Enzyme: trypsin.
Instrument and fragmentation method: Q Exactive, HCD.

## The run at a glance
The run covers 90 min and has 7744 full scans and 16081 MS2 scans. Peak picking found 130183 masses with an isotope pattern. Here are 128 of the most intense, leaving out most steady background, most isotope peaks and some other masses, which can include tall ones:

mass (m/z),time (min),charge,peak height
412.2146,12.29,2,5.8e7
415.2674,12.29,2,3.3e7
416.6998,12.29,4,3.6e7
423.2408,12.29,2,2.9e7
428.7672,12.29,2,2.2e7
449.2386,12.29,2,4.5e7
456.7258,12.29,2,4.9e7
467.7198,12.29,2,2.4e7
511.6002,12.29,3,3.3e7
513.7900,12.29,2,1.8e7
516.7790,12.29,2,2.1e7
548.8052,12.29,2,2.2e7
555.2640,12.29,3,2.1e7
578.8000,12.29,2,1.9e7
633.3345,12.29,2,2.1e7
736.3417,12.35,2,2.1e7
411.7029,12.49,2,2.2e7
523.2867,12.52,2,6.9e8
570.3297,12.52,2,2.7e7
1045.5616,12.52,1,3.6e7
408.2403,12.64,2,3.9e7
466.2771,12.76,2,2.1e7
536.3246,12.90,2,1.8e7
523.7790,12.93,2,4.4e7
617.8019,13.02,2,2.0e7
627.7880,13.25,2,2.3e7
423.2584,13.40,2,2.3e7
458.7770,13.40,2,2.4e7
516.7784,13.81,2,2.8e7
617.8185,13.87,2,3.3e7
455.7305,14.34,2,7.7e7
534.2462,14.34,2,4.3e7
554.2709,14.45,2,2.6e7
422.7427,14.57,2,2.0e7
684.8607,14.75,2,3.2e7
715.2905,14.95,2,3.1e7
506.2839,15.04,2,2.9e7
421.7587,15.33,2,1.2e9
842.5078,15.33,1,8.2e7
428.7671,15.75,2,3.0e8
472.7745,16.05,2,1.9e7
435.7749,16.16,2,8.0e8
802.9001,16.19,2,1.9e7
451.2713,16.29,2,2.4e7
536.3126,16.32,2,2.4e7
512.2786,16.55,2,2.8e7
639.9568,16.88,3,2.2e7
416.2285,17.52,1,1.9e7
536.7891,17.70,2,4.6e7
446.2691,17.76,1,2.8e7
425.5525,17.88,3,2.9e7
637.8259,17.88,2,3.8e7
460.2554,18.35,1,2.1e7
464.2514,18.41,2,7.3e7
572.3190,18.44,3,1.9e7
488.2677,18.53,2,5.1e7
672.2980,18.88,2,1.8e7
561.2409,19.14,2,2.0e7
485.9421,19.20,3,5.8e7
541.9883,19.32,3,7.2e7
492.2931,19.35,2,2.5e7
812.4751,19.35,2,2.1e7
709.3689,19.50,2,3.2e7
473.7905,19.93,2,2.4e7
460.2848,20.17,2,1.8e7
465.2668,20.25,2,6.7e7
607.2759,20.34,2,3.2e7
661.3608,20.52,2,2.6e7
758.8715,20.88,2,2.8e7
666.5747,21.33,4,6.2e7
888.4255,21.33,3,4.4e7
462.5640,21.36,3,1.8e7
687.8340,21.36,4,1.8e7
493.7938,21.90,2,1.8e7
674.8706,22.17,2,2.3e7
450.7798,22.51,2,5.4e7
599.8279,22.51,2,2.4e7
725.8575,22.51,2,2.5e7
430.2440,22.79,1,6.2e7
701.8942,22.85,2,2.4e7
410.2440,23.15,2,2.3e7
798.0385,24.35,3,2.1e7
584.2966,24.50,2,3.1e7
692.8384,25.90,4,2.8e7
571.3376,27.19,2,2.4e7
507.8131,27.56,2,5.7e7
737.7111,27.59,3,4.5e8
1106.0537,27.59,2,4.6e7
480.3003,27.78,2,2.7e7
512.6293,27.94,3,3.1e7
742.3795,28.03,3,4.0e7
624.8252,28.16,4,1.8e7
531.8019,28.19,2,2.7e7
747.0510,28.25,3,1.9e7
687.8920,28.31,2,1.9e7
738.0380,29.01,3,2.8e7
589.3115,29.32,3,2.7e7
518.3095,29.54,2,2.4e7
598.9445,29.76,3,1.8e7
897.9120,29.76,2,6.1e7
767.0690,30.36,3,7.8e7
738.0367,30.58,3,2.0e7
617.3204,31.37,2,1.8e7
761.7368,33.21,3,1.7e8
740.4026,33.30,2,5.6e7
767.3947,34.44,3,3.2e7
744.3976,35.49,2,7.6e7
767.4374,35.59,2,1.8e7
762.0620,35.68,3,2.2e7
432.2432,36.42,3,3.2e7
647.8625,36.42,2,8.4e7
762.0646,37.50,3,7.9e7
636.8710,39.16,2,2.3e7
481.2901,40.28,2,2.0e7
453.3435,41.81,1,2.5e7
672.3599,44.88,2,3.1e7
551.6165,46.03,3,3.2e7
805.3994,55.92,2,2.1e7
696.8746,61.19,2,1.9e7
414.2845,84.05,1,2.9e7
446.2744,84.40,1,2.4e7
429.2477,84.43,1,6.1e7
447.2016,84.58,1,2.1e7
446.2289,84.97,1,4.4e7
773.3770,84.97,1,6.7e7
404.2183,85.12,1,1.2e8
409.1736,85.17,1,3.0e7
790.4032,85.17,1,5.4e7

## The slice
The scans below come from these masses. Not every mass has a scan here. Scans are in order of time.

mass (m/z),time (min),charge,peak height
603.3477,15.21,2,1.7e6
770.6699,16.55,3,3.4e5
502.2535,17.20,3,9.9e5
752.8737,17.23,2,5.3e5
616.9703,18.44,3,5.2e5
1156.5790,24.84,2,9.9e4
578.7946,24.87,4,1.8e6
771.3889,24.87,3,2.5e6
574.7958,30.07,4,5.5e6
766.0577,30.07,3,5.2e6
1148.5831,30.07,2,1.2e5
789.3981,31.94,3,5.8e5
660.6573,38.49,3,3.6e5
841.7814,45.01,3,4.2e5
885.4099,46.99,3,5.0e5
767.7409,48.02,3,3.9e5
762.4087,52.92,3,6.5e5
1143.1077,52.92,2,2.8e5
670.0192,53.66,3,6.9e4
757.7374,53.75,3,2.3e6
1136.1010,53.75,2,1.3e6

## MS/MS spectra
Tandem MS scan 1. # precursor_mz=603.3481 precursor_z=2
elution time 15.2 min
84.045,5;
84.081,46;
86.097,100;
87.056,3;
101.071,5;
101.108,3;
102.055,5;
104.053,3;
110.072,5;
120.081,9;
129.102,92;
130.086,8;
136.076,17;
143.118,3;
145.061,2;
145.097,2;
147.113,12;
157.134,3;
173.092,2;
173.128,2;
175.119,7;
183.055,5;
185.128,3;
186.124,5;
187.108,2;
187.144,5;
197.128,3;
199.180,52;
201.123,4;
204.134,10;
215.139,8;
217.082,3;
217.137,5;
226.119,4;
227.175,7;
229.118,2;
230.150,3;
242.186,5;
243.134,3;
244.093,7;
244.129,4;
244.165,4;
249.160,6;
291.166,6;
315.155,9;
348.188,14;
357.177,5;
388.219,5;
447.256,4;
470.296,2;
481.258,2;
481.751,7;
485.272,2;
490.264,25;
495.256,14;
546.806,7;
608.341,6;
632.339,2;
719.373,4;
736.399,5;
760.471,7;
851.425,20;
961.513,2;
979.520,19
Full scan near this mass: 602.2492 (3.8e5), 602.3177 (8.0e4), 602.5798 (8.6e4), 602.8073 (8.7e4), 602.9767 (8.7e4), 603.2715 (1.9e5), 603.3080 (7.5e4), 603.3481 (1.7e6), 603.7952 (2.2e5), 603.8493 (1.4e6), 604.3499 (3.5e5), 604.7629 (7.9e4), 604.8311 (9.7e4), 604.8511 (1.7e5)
Candidate peptides:
1. IIKDQLFGSGK 0.99
Fragment ions: {"immonium Q-NH3": 84.045, "immonium K-NH3": 84.081, "immonium L/I": 86.097, "immonium Q": 101.071, "immonium K": 101.108, "immonium F": 120.081, "y1-H2O+": 129.102, "y1-NH3+": 130.086, "int GS": 145.061, "y1+": 147.113, "y2-H2O+": 186.124, "y2-NH3+": 187.108, "a2+": 199.180, "y2+": 204.134, "b2+": 227.175, "int IK": 242.186, "int DQ": 244.093, "int KD": 244.129, "y3+": 291.166, "y4+": 348.188, "int DQL": 357.177, "b4+": 470.296, "y9-H2O++": 481.258, "y9-NH3++": 481.751, "int IKDQ": 485.272, "y9++": 490.264, "y5+": 495.256, "y10++": 546.806, "y6+": 608.341, "y7-NH3+": 719.373, "y7+": 736.399, "y8+": 851.425, "y9-H2O+": 961.513, "y9+": 979.520}

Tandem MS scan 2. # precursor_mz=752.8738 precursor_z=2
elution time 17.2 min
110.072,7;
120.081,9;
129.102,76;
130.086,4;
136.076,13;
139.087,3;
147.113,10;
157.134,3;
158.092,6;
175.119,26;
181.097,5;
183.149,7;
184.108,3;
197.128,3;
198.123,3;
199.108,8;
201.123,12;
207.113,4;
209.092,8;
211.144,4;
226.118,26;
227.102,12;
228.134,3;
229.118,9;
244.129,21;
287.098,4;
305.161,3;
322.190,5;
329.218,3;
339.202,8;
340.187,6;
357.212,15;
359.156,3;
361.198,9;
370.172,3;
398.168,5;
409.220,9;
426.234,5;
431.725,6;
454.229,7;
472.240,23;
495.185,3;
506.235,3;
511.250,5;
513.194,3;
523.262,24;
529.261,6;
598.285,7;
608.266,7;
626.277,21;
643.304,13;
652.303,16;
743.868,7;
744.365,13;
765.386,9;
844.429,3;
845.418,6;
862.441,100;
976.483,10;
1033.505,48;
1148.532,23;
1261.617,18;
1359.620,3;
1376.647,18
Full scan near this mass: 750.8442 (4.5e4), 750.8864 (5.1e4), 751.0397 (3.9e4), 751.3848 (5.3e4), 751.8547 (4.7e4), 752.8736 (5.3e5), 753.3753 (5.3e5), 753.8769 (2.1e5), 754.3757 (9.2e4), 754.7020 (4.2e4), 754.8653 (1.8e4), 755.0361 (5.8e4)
Candidate peptides:
1. KDLDGNPIENSFR 0.99
Fragment ions: {"immonium F": 120.081, "y1-NH3+": 158.092, "y1+": 175.119, "int PI-CO": 183.149, "int DL-CO": 201.123, "int PI": 211.144, "b2-H2O+": 226.118, "b2-NH3+": 227.102, "int DL": 229.118, "b2+": 244.129, "int DGN": 287.098, "y2-NH3+": 305.161, "y2+": 322.190, "a3+": 329.218, "b3-H2O+": 339.202, "b3-NH3+": 340.187, "b3+": 357.212, "y3+": 409.220, "y7++": 431.725, "b4-H2O+": 454.229, "b4+": 472.240, "y4-NH3+": 506.235, "b5-H2O+": 511.250, "y4+": 523.262, "b5+": 529.261, "b6-NH3+": 626.277, "b6+": 643.304, "y5+": 652.303, "prec-H2O++": 743.868, "prec-NH3++": 744.365, "y6+": 765.386, "y7-H2O+": 844.429, "y7-NH3+": 845.418, "y7+": 862.441, "y8+": 976.483, "y9+": 1033.505, "y10+": 1148.532, "y11+": 1261.617, "y12-NH3+": 1359.620, "y12+": 1376.647}

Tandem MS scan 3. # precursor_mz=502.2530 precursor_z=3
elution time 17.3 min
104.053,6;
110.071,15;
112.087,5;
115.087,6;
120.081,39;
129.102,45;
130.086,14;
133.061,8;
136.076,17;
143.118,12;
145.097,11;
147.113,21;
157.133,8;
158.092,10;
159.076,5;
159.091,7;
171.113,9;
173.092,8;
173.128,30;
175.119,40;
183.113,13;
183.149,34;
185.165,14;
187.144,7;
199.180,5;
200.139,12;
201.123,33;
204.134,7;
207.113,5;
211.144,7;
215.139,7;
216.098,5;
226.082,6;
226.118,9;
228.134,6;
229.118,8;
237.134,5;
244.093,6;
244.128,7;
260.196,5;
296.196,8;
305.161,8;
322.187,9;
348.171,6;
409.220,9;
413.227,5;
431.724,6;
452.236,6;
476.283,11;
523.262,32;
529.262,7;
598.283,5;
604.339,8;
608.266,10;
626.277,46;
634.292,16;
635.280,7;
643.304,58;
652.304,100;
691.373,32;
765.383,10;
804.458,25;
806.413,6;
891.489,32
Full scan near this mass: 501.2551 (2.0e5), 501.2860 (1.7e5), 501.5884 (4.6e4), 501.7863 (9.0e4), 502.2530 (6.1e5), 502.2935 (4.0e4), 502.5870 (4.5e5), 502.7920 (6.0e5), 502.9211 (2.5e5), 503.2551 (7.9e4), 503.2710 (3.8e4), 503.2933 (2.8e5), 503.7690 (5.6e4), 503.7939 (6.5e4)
The same neutral mass as scan 2, at another charge and at about the same time. The peaks in common include that scan's b6+, y1+, y2+, y3+, y4+, y5+, y6+ and y7++.
Candidate peptides:
1. KDLDGNPIENSFR 0.99
Fragment ions: {"immonium R-NH3": 112.087, "immonium F": 120.081, "y1-NH3+": 158.092, "y1+": 175.119, "int PI-CO": 183.149, "int DL-CO": 201.123, "int PI": 211.144, "int EN-CO": 216.098, "int EN-H2O": 226.082, "b2-H2O+": 226.118, "int DL": 229.118, "int EN": 244.093, "b2+": 244.128, "y2-NH3+": 305.161, "y2+": 322.187, "y3+": 409.220, "y7++": 431.724, "y4+": 523.262, "b5+": 529.262, "b6-NH3+": 626.277, "y5-H2O+": 634.292, "y5-NH3+": 635.280, "b6+": 643.304, "y5+": 652.304, "y6+": 765.383}

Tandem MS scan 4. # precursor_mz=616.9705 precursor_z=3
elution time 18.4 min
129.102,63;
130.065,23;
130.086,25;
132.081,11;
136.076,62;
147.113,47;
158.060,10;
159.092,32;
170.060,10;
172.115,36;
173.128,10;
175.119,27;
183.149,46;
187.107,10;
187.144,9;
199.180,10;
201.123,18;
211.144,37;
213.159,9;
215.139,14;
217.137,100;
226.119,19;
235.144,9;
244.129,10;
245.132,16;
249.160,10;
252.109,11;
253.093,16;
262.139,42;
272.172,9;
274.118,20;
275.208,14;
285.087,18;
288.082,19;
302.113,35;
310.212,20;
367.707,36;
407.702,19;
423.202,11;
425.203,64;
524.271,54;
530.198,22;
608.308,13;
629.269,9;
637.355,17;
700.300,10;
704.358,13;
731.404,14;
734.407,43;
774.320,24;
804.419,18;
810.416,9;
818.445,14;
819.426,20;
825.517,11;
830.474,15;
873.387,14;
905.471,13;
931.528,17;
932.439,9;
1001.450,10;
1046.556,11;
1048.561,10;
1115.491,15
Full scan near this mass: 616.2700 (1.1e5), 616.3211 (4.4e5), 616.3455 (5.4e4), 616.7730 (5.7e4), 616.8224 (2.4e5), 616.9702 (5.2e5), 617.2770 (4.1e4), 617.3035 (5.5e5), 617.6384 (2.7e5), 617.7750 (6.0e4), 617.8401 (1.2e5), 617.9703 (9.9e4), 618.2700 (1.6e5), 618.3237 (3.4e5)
Candidate peptides:
1. MLYNHDVAGNPIVYDK 0.99
Fragment ions: {"y1-H2O+": 129.102, "y1-NH3+": 130.086, "immonium Y": 136.076, "y1+": 147.113, "int PI-CO": 183.149, "int PI": 211.144, "int IV": 213.159, "a2+": 217.137, "y2-H2O+": 244.129, "b2+": 245.132, "int NH": 252.109, "int HD": 253.093, "y2+": 262.139, "int PIV": 310.212, "y6++": 367.707, "y3+": 425.203, "y4+": 524.271, "int YNHD": 530.198, "y5+": 637.355, "y6+": 734.407, "b6+": 774.320, "b7+": 873.387, "y8+": 905.471, "b9+": 1001.450, "b10+": 1115.491}

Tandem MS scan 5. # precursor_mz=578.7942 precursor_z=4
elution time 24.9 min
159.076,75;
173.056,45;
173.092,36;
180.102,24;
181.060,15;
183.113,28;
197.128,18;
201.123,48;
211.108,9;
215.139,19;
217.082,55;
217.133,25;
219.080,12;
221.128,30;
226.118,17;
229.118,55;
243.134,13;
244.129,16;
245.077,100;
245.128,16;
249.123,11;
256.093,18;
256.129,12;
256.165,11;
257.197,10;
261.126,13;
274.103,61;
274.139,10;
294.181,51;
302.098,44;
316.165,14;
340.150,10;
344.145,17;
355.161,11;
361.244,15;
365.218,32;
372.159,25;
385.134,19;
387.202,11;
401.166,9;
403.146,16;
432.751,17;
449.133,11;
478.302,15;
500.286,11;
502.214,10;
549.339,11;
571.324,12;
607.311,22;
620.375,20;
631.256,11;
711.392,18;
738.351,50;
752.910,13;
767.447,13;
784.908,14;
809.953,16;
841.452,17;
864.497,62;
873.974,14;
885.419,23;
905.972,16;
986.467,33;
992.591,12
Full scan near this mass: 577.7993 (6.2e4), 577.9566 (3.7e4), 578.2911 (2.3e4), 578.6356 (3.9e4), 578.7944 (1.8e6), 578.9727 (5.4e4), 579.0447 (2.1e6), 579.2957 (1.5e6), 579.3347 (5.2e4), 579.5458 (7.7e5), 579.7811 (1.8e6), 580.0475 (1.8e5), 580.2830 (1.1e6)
Candidate peptides:
1. TGDEVELM[Oxidation]ADDKKPFAALAFK 0.99
Fragment ions: {"b2+": 159.076, "y3++": 183.113, "b3-H2O+": 256.093, "int AAL": 256.165, "b3+": 274.103, "y2+": 294.181, "int GDE": 302.098, "int PFA": 316.165, "int DEV": 344.145, "y3+": 365.218, "b4-H2O+": 385.134, "int PFAA": 387.202, "int GDEV": 401.166, "b4+": 403.146, "y8++": 432.751, "int M[Oxidation]ADD": 449.133, "y4+": 478.302, "int PFAAL": 500.286, "b5+": 502.214, "y5+": 549.339, "int PFAALA": 571.324, "y6+": 620.375, "b6+": 631.256, "y13++": 711.392, "y14-CH4SO++": 752.910, "y7+": 767.447, "y14++": 784.908, "y15++": 841.452, "y8+": 864.497, "y16-CH4SO++": 873.974, "y16++": 905.972, "y9+": 992.591}

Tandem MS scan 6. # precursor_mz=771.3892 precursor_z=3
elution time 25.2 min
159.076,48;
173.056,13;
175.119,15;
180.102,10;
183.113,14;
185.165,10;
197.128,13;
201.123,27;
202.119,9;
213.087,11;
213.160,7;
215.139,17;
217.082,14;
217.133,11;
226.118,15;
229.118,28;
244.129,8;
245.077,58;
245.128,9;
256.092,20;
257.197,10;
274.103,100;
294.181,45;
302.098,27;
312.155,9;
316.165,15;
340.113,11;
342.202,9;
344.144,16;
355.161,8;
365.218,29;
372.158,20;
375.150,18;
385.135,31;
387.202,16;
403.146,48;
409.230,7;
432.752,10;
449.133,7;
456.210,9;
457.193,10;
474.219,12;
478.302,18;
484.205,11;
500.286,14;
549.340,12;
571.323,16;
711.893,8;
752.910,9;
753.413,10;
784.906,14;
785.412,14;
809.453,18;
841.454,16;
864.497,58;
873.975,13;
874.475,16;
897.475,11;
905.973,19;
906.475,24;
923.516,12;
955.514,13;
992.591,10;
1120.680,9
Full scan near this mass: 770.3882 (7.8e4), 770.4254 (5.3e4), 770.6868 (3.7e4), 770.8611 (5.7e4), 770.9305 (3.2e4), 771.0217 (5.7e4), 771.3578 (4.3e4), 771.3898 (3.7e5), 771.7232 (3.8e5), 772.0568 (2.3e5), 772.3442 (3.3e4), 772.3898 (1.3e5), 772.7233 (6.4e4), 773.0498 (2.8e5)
Same neutral mass as scan 5, at another charge and at about the same time. Recurring here: scan 5's y4+, y5+, y8+, y8++, y9+, y14++, y15++ and y16++.
Candidate peptides:
1. TGDEVELM[Oxidation]ADDKKPFAALAFK 0.99
Fragment ions: {"b2+": 159.076, "int GD": 173.056, "y3++": 183.113, "int EV-CO": 201.123, "int DE-CO": 217.082, "int PF-CO": 217.133, "int EV": 229.118, "int DK": 244.129, "int DE": 245.077, "int PF": 245.128, "b3-H2O+": 256.092, "int KK": 257.197, "b3+": 274.103, "y2+": 294.181, "int GDE": 302.098, "int PFA": 316.165, "int VEL": 342.202, "int DEV": 344.144, "y3+": 365.218, "a4+": 375.150, "b4-H2O+": 385.135, "int PFAA": 387.202, "b4+": 403.146, "y8++": 432.752, "int M[Oxidation]ADD": 449.133, "y4+": 478.302, "b5-H2O+": 484.205, "int PFAAL": 500.286, "y5+": 549.340, "int PFAALA": 571.323, "y14-CH4SO++": 752.910, "y14-CH4SO++ M+1": 753.413, "y14++": 784.906, "y14++ M+1": 785.412, "y15-CH4SO++": 809.453, "y15++": 841.454, "y8+": 864.497, "y16-CH4SO++": 873.975, "y16-CH4SO++ M+1": 874.475, "y16++": 905.973, "y16++ M+1": 906.475, "y17++": 955.514, "y9+": 992.591, "y10+": 1120.680}

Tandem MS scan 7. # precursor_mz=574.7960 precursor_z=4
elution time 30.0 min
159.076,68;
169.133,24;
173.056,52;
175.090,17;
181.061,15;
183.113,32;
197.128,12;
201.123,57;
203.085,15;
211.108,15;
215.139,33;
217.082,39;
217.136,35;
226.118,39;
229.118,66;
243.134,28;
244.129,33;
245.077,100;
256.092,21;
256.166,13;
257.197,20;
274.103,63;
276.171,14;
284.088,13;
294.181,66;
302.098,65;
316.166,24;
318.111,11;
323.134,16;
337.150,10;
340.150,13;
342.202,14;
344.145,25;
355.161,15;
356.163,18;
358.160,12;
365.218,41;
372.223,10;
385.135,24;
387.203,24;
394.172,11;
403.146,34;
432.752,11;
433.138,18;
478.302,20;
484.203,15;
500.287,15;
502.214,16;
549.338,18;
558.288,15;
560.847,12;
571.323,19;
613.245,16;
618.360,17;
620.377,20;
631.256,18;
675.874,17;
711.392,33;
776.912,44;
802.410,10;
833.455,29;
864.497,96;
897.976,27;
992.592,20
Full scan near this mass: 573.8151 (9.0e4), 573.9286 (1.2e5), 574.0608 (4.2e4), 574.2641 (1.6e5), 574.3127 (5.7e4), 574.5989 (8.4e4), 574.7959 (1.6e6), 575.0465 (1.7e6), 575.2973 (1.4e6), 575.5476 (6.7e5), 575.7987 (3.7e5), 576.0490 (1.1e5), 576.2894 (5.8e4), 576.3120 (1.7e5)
Against scan 6, the neutral mass is about 15.99 Da lighter. Shared peaks include that scan's y2+, y3+, y3++, y4+, y5+, y8+, y8++ and y9+. Shifted by that mass, divided by the ion's charge: scan 6's y14++ to 776.912, y15++ to 833.455, y16++ to 897.976.
Candidate peptides:
1. TGDEVELMADDKKPFAALAFK 0.99
Fragment ions: {"b2+": 159.076, "int GD": 173.056, "int MA-CO": 175.090, "y3++": 183.113, "int EV-CO": 201.123, "int MA": 203.085, "int EV-H2O": 211.108, "int EL-CO": 215.139, "int DE-CO": 217.082, "int EV": 229.118, "int EL": 243.134, "int DK": 244.129, "int DE": 245.077, "b3-H2O+": 256.092, "int AAL": 256.166, "int KK": 257.197, "b3+": 274.103, "y2-H2O+": 276.171, "int GDE-H2O": 284.088, "y2+": 294.181, "int GDE": 302.098, "int PFA": 316.166, "int MAD": 318.111, "int EVE-H2O": 340.150, "int VEL": 342.202, "int DEV": 344.145, "int EVE": 358.160, "y3+": 365.218, "int DKK": 372.223, "b4-H2O+": 385.135, "int PFAA": 387.203, "b4+": 403.146, "y8++": 432.752, "int MADD": 433.138, "y4+": 478.302, "b5-H2O+": 484.203, "int PFAAL": 500.287, "b5+": 502.214, "y5+": 549.338, "y10++": 560.847, "int PFAALA": 571.323, "b6-H2O+": 613.245, "y11++": 618.360, "y6+": 620.377, "b6+": 631.256, "y12++": 675.874, "y13++": 711.392, "y14++": 776.912, "y15++": 833.455, "y8+": 864.497, "y16++": 897.976, "y9+": 992.592}

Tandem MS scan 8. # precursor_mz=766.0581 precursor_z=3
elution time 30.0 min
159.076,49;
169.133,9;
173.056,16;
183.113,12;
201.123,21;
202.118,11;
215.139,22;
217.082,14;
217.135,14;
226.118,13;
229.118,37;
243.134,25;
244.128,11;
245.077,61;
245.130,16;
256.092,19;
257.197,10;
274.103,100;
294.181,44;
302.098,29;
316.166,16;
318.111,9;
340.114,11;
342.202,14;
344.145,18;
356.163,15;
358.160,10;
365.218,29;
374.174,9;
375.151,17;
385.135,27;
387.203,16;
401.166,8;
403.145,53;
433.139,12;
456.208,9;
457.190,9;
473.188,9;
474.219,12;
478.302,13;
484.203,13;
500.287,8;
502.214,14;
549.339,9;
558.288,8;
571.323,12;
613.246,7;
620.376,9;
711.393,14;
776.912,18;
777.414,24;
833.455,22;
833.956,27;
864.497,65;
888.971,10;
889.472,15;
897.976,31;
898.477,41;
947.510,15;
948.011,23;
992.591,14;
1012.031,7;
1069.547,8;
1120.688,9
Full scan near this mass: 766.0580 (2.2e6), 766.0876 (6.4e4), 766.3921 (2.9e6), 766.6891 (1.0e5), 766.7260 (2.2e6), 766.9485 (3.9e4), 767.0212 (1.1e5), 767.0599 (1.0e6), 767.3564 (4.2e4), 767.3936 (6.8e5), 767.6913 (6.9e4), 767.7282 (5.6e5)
The same neutral mass as scan 7, at another charge and at about the same time. Recurring here: scan 7's y5+, y6+, y8+, y9+, y13++, y14++, y15++ and y16++.
Candidate peptides:
1. TGDEVELMADDKKPFAALAFK 0.99
Fragment ions: {"b2+": 159.076, "int GD": 173.056, "y3++": 183.113, "int EV-CO": 201.123, "int EL-CO": 215.139, "int DE-CO": 217.082, "int LM-CO": 217.135, "int EV": 229.118, "int EL": 243.134, "int DK": 244.128, "int DE": 245.077, "int LM": 245.130, "b3-H2O+": 256.092, "int KK": 257.197, "b3+": 274.103, "y2+": 294.181, "int GDE": 302.098, "int PFA": 316.166, "int MAD": 318.111, "int VEL": 342.202, "int DEV": 344.145, "int ELM-H2O": 356.163, "int EVE": 358.160, "y3+": 365.218, "int ELM": 374.174, "a4+": 375.151, "b4-H2O+": 385.135, "int PFAA": 387.203, "int GDEV": 401.166, "b4+": 403.145, "int MADD": 433.139, "int DEVE": 473.188, "a5+": 474.219, "y4+": 478.302, "b5-H2O+": 484.203, "int PFAAL": 500.287, "b5+": 502.214, "y5+": 549.339, "int PFAALA": 571.323, "b6-H2O+": 613.246, "y6+": 620.376, "y13++": 711.393, "y14++": 776.912, "y14++ M+1": 777.414, "y15++": 833.455, "y15++ M+1": 833.956, "y8+": 864.497, "y16-H2O++": 888.971, "y16-H2O++ M+1": 889.472, "y16++": 897.976, "y16++ M+1": 898.477, "y17++": 947.510, "y17++ M+1": 948.011, "y9+": 992.591, "y18++": 1012.031, "y19++": 1069.547, "y10+": 1120.688}

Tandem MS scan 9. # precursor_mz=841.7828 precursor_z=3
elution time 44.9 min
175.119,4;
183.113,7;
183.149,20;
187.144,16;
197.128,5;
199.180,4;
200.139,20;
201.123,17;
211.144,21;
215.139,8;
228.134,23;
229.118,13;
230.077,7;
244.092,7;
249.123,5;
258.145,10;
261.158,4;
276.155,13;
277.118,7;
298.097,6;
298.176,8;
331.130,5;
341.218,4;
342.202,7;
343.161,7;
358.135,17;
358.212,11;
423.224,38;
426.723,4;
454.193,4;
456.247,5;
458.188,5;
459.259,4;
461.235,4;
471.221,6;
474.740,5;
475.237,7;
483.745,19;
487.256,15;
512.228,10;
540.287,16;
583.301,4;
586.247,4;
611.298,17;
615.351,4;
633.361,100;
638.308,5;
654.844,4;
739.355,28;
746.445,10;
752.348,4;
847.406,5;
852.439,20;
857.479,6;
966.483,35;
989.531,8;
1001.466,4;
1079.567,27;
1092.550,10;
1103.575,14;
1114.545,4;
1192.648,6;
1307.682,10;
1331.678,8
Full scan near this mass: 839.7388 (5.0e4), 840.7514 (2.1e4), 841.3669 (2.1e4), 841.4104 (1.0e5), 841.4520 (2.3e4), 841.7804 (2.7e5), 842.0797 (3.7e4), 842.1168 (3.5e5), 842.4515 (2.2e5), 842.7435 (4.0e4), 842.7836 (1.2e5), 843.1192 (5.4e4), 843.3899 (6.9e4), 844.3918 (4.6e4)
Candidate peptides:
1. TLC[Carbamidomethyl]HVQINIIDINDQIPIFEK 0.99
Fragment ions: {"int IP-CO": 183.149, "a2+": 187.144, "b2-H2O+": 197.128, "int VQ-CO": 200.139, "int ID-CO": 201.123, "int IP": 211.144, "b2+": 215.139, "int VQ": 228.134, "int ID": 229.118, "int ND": 230.077, "int DQ": 244.092, "int FE-CO": 249.123, "y2-H2O+": 258.145, "int IF": 261.158, "y2+": 276.155, "int FE": 277.118, "int C[Carbamidomethyl]H": 298.097, "int VQI": 341.218, "int IID": 342.202, "int DIN": 343.161, "int NDQ": 358.135, "int PIF": 358.212, "y3+": 423.224, "b7++": 426.723, "int NIID": 456.247, "int DIND": 458.188, "int INDQ": 471.221, "b8-H2O++": 474.740, "b8++": 483.745, "int PIFE": 487.256, "b4+": 512.228, "b9++": 540.287, "a5+": 583.301, "b5+": 611.298, "y5-H2O+": 615.351, "y5+": 633.361, "b6+": 739.355, "y6+": 746.445, "b7+": 852.439, "y7-NH3+": 857.479, "b8+": 966.483, "y8+": 989.531, "b9+": 1079.567, "y9+": 1103.575, "b10+": 1192.648, "b11+": 1307.682, "y11+": 1331.678}

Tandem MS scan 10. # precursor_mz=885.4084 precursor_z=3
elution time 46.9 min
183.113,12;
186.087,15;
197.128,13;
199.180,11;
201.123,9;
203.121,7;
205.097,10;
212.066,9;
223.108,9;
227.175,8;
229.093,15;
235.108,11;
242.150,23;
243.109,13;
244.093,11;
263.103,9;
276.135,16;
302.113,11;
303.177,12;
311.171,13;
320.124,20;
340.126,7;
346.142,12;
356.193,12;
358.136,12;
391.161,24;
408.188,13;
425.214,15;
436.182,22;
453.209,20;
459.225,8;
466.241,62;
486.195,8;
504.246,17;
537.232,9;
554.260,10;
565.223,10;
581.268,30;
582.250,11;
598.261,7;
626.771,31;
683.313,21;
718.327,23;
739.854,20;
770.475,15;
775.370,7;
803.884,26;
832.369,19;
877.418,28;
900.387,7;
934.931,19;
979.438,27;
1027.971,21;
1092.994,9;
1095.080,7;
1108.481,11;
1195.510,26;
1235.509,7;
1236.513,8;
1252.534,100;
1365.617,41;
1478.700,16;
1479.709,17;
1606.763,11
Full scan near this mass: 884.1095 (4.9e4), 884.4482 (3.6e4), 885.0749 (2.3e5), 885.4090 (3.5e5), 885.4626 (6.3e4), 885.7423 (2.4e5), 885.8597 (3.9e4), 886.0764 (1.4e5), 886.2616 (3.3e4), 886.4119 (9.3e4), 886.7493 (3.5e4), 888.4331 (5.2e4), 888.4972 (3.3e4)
Candidate peptides:
1. LGANNEWDFGALLGSEFNHDYQR isolated at M+1 0.99
Fragment ions: {"int AN": 186.087, "int LL-CO": 199.180, "int FG": 205.097, "int LL": 227.175, "int NN": 229.093, "int DF-CO": 235.108, "b3+": 242.150, "int GAN": 243.109, "int NE": 244.093, "int DF": 263.103, "int FGA": 276.135, "int WD": 302.113, "y2+": 303.177, "int DFG": 320.124, "int NNE-H2O": 340.126, "b4+": 356.193, "int NNE": 358.136, "int EFN": 391.161, "b5-NH3+": 453.209, "y3+": 466.241, "y4+": 581.268, "b6-NH3+": 582.250, "y9++": 598.261, "y10++": 626.771, "y11++": 683.313, "y5+": 718.327, "y12++": 739.854, "y13++": 775.370, "y14++": 803.884, "y6+": 832.369, "y15++": 877.418, "b8+": 900.387, "y16++": 934.931, "y7+": 979.438, "y17++": 1027.971, "y8+": 1108.481, "y9+": 1195.510, "y10-NH3+": 1235.509, "y10-NH3+ M+1": 1236.513, "y10+": 1252.534, "y11+": 1365.617, "y12+": 1478.700, "y12+ M+1": 1479.709, "y14+": 1606.763}

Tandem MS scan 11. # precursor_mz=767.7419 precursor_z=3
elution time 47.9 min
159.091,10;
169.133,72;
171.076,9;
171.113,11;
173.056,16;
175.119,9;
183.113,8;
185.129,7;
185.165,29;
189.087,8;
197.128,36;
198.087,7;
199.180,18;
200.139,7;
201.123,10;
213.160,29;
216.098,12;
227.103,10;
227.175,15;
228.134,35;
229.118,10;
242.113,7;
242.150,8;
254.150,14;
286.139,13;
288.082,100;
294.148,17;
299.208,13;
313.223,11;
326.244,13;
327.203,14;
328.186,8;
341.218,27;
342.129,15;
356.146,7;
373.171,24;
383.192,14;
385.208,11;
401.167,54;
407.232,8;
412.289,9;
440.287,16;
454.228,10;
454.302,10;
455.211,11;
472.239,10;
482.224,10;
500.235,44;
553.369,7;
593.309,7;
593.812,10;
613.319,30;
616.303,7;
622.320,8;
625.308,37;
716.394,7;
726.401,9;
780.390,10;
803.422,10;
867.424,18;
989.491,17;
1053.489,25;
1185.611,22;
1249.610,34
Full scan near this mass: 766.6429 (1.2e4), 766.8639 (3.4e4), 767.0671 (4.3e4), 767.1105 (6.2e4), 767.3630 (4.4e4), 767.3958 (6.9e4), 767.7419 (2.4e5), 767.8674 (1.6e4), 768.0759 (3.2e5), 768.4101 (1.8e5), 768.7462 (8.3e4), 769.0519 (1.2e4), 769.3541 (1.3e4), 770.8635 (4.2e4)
Candidate peptides: no peptide assigned

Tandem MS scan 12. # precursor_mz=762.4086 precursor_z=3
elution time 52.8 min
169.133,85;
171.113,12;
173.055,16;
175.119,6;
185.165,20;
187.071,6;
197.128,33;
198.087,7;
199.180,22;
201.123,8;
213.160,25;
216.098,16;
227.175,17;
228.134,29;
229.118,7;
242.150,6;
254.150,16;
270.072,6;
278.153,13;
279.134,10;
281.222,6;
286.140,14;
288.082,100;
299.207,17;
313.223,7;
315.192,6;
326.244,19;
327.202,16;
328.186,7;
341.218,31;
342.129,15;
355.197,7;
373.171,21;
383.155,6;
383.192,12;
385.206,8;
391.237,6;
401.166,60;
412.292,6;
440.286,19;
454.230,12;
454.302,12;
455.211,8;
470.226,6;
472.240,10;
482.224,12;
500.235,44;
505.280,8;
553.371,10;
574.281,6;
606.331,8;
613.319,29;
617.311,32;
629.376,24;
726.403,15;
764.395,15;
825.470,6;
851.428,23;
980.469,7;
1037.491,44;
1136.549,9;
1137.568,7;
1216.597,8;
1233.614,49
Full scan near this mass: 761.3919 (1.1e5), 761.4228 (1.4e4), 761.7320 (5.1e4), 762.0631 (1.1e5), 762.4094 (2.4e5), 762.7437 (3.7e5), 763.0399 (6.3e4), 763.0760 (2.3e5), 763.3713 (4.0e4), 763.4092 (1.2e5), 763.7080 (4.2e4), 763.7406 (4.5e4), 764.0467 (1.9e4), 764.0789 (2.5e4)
Candidate peptides: no peptide assigned

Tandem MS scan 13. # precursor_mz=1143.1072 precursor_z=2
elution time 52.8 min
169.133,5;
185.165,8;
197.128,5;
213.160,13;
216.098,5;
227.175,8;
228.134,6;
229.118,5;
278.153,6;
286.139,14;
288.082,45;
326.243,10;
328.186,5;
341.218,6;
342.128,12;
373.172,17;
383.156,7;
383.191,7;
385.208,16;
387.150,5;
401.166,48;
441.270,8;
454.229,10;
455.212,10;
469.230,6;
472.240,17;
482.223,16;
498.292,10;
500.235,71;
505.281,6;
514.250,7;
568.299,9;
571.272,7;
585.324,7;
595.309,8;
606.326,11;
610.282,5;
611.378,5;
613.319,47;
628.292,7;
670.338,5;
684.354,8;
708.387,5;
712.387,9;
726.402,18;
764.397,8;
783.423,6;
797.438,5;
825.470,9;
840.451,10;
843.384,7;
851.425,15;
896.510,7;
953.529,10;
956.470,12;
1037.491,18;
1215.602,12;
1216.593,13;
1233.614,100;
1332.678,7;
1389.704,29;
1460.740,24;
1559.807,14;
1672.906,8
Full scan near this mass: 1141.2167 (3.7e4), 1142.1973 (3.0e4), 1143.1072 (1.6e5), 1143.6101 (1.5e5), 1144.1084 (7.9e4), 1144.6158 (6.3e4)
Candidate peptides: no reliable match

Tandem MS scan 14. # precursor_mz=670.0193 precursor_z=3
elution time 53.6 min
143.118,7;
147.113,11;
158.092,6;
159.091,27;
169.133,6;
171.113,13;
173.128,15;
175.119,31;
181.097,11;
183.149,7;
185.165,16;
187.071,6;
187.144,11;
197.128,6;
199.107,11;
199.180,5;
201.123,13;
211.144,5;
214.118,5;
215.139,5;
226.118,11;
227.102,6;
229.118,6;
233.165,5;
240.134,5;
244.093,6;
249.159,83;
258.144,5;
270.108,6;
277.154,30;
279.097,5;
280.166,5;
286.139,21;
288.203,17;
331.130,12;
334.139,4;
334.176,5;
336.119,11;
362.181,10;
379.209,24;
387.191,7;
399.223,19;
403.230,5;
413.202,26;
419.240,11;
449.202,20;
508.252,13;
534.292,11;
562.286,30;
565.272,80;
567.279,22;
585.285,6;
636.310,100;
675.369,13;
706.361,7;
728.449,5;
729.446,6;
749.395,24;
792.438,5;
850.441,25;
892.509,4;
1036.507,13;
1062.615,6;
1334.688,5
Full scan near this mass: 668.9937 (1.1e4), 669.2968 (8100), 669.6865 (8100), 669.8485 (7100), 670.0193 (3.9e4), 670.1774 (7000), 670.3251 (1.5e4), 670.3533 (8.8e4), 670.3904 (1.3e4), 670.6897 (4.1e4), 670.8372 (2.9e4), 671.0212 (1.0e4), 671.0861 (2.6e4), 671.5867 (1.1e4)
Candidate peptides:
1. IYDGIIPTVDATIAGEFGR 0.99
Fragment ions: {"int GI-CO": 143.118, "y1-NH3+": 158.092, "int GI": 171.113, "int TV-CO": 173.128, "y1+": 175.119, "int PT-H2O": 181.097, "int IP-CO": 183.149, "int DA": 187.071, "int TI-CO": 187.144, "int TI-H2O": 197.128, "int PT": 199.107, "int TV": 201.123, "int IP": 211.144, "int TI": 215.139, "a2+": 249.159, "b2+": 277.154, "int YD": 279.097, "int DGI": 286.139, "int GEF": 334.139, "int YDG": 336.119, "y3-NH3+": 362.181, "y3+": 379.209, "int DGII": 399.223, "int PTVD": 413.202, "b4+": 449.202, "y4+": 508.252, "a5+": 534.292, "b5+": 562.286, "y5+": 565.272, "int PTVDAT": 585.285, "y6+": 636.310, "b6+": 675.369, "y7+": 749.395, "y8+": 850.441, "y10+": 1036.507}

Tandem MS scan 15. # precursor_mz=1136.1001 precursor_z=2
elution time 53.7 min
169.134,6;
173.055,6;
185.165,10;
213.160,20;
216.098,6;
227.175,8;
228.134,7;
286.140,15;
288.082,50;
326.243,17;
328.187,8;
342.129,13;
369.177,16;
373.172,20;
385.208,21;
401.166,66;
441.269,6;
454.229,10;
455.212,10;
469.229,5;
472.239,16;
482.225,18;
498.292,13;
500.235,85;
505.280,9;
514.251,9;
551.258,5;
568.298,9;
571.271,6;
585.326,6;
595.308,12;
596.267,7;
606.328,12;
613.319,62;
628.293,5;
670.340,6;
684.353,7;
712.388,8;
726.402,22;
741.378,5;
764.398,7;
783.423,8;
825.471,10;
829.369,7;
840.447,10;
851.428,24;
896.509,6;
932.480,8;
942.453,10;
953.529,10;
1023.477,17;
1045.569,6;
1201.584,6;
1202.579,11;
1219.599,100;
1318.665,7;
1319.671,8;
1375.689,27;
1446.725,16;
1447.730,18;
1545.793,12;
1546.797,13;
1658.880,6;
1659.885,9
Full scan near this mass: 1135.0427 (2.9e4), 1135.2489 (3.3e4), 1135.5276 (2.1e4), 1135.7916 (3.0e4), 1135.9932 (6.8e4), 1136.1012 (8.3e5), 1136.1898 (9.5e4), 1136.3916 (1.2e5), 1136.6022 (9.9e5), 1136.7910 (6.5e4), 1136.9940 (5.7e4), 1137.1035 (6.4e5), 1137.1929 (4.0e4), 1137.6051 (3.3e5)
Candidate peptides:
1. DGDLVIIVAGVPVGDSGTTNLMK 0.99
Fragment ions: {"b2+": 173.055, "int LV-CO": 185.165, "int LV": 213.160, "int TN": 216.098, "int II": 227.175, "int NL": 228.134, "int GDL": 286.140, "b3+": 288.082, "int LVI": 326.243, "int DLV": 328.187, "int PVGD": 369.177, "a4+": 373.172, "int GDLV": 385.208, "b4+": 401.166, "int DLVI": 441.269, "a5+": 472.239, "b5-H2O+": 482.225, "b5+": 500.235, "y4+": 505.280, "a6+": 585.326, "b6-H2O+": 595.308, "y5+": 606.328, "b6+": 613.319, "b7+": 726.402, "y7+": 764.398, "b8+": 825.471, "y8+": 851.428, "b9+": 896.509, "b10+": 953.529, "y10+": 1023.477, "y12-H2O+": 1201.584, "y12-NH3+": 1202.579, "y12+": 1219.599, "y13+": 1318.665, "y13+ M+1": 1319.671, "y14+": 1375.689, "y15+": 1446.725, "y15+ M+1": 1447.730, "y16+": 1545.793, "b17-H2O+": 1546.797, "y17+": 1658.880, "y17+ M+1": 1659.885}

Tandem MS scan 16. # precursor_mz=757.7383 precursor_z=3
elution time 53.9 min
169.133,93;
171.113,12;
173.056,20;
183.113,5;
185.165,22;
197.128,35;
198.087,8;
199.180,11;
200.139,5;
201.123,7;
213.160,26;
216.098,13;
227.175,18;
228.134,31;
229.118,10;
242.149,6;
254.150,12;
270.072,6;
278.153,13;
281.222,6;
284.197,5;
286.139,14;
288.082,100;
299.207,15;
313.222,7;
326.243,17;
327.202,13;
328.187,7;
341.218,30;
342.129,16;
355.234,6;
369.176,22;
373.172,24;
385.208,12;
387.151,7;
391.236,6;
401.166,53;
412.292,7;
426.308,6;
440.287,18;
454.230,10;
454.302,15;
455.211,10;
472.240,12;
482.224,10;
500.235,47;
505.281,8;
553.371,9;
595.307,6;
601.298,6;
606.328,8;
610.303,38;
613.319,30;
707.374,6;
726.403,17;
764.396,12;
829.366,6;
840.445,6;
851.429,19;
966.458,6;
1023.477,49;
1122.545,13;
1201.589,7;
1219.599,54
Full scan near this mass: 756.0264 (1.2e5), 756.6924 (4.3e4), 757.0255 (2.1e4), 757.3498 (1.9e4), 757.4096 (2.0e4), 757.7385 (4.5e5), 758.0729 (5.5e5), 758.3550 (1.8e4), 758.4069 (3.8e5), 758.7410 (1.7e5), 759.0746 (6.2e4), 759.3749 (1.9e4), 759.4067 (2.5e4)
Same neutral mass as scan 15, in a different charge state and at about the same time. Shared peaks include scan 15's b6+, b7+, y4+, y5+, y7+, y8+, y10+ and y12+.
Candidate peptides:
1. DGDLVIIVAGVPVGDSGTTNLMK 0.99
Fragment ions: {"int VP-CO": 169.133, "int VA": 171.113, "b2+": 173.056, "int LV-CO": 185.165, "int VP": 197.128, "int TN-H2O": 198.087, "int II-CO": 199.180, "int NL-CO": 200.139, "int DL-CO": 201.123, "int LV": 213.160, "int TN": 216.098, "int II": 227.175, "int NL": 228.134, "int DL": 229.118, "int GVP": 254.150, "b3-H2O+": 270.072, "y2+": 278.153, "int IVA": 284.197, "int GDL": 286.139, "b3+": 288.082, "int LVI": 326.243, "int VAGV": 327.202, "int DLV": 328.187, "int IVAG": 341.218, "int PVGD": 369.176, "a4+": 373.172, "int GDLV": 385.208, "y3+": 391.236, "b4+": 401.166, "a5+": 472.240, "b5-H2O+": 482.224, "b5+": 500.235, "y4+": 505.281, "b6-H2O+": 595.307, "y12-H2O++": 601.298, "y5+": 606.328, "y12++": 610.303, "b6+": 613.319, "y6+": 707.374, "b7+": 726.403, "y7+": 764.396, "y8+": 851.429, "y9+": 966.458, "y10+": 1023.477, "y11+": 1122.545, "y12-H2O+": 1201.589, "y12+": 1219.599}

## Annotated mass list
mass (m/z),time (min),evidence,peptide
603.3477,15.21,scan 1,IIKDQLFGSGK
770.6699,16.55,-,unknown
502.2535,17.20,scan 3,KDLDGNPIENSFR
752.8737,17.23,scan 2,KDLDGNPIENSFR
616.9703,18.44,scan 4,MLYNHDVAGNPIVYDK
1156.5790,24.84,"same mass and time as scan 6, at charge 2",TGDEVELM[Oxidation]ADDKKPFAALAFK
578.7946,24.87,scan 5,TGDEVELM[Oxidation]ADDKKPFAALAFK
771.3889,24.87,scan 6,TGDEVELM[Oxidation]ADDKKPFAALAFK
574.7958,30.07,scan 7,TGDEVELMADDKKPFAALAFK
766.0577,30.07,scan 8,TGDEVELMADDKKPFAALAFK
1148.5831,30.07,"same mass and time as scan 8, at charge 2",TGDEVELMADDKKPFAALAFK
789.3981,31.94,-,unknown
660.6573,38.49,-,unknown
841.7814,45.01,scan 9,TLC[Carbamidomethyl]HVQINIIDINDQIPIFEK
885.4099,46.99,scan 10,LGANNEWDFGALLGSEFNHDYQR isolated at M+1
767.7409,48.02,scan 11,unknown
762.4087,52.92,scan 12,unknown
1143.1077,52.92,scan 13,unknown
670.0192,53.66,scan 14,IYDGIIPTVDATIAGEFGR
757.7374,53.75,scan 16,DGDLVIIVAGVPVGDSGTTNLMK
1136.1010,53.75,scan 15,DGDLVIIVAGVPVGDSGTTNLMK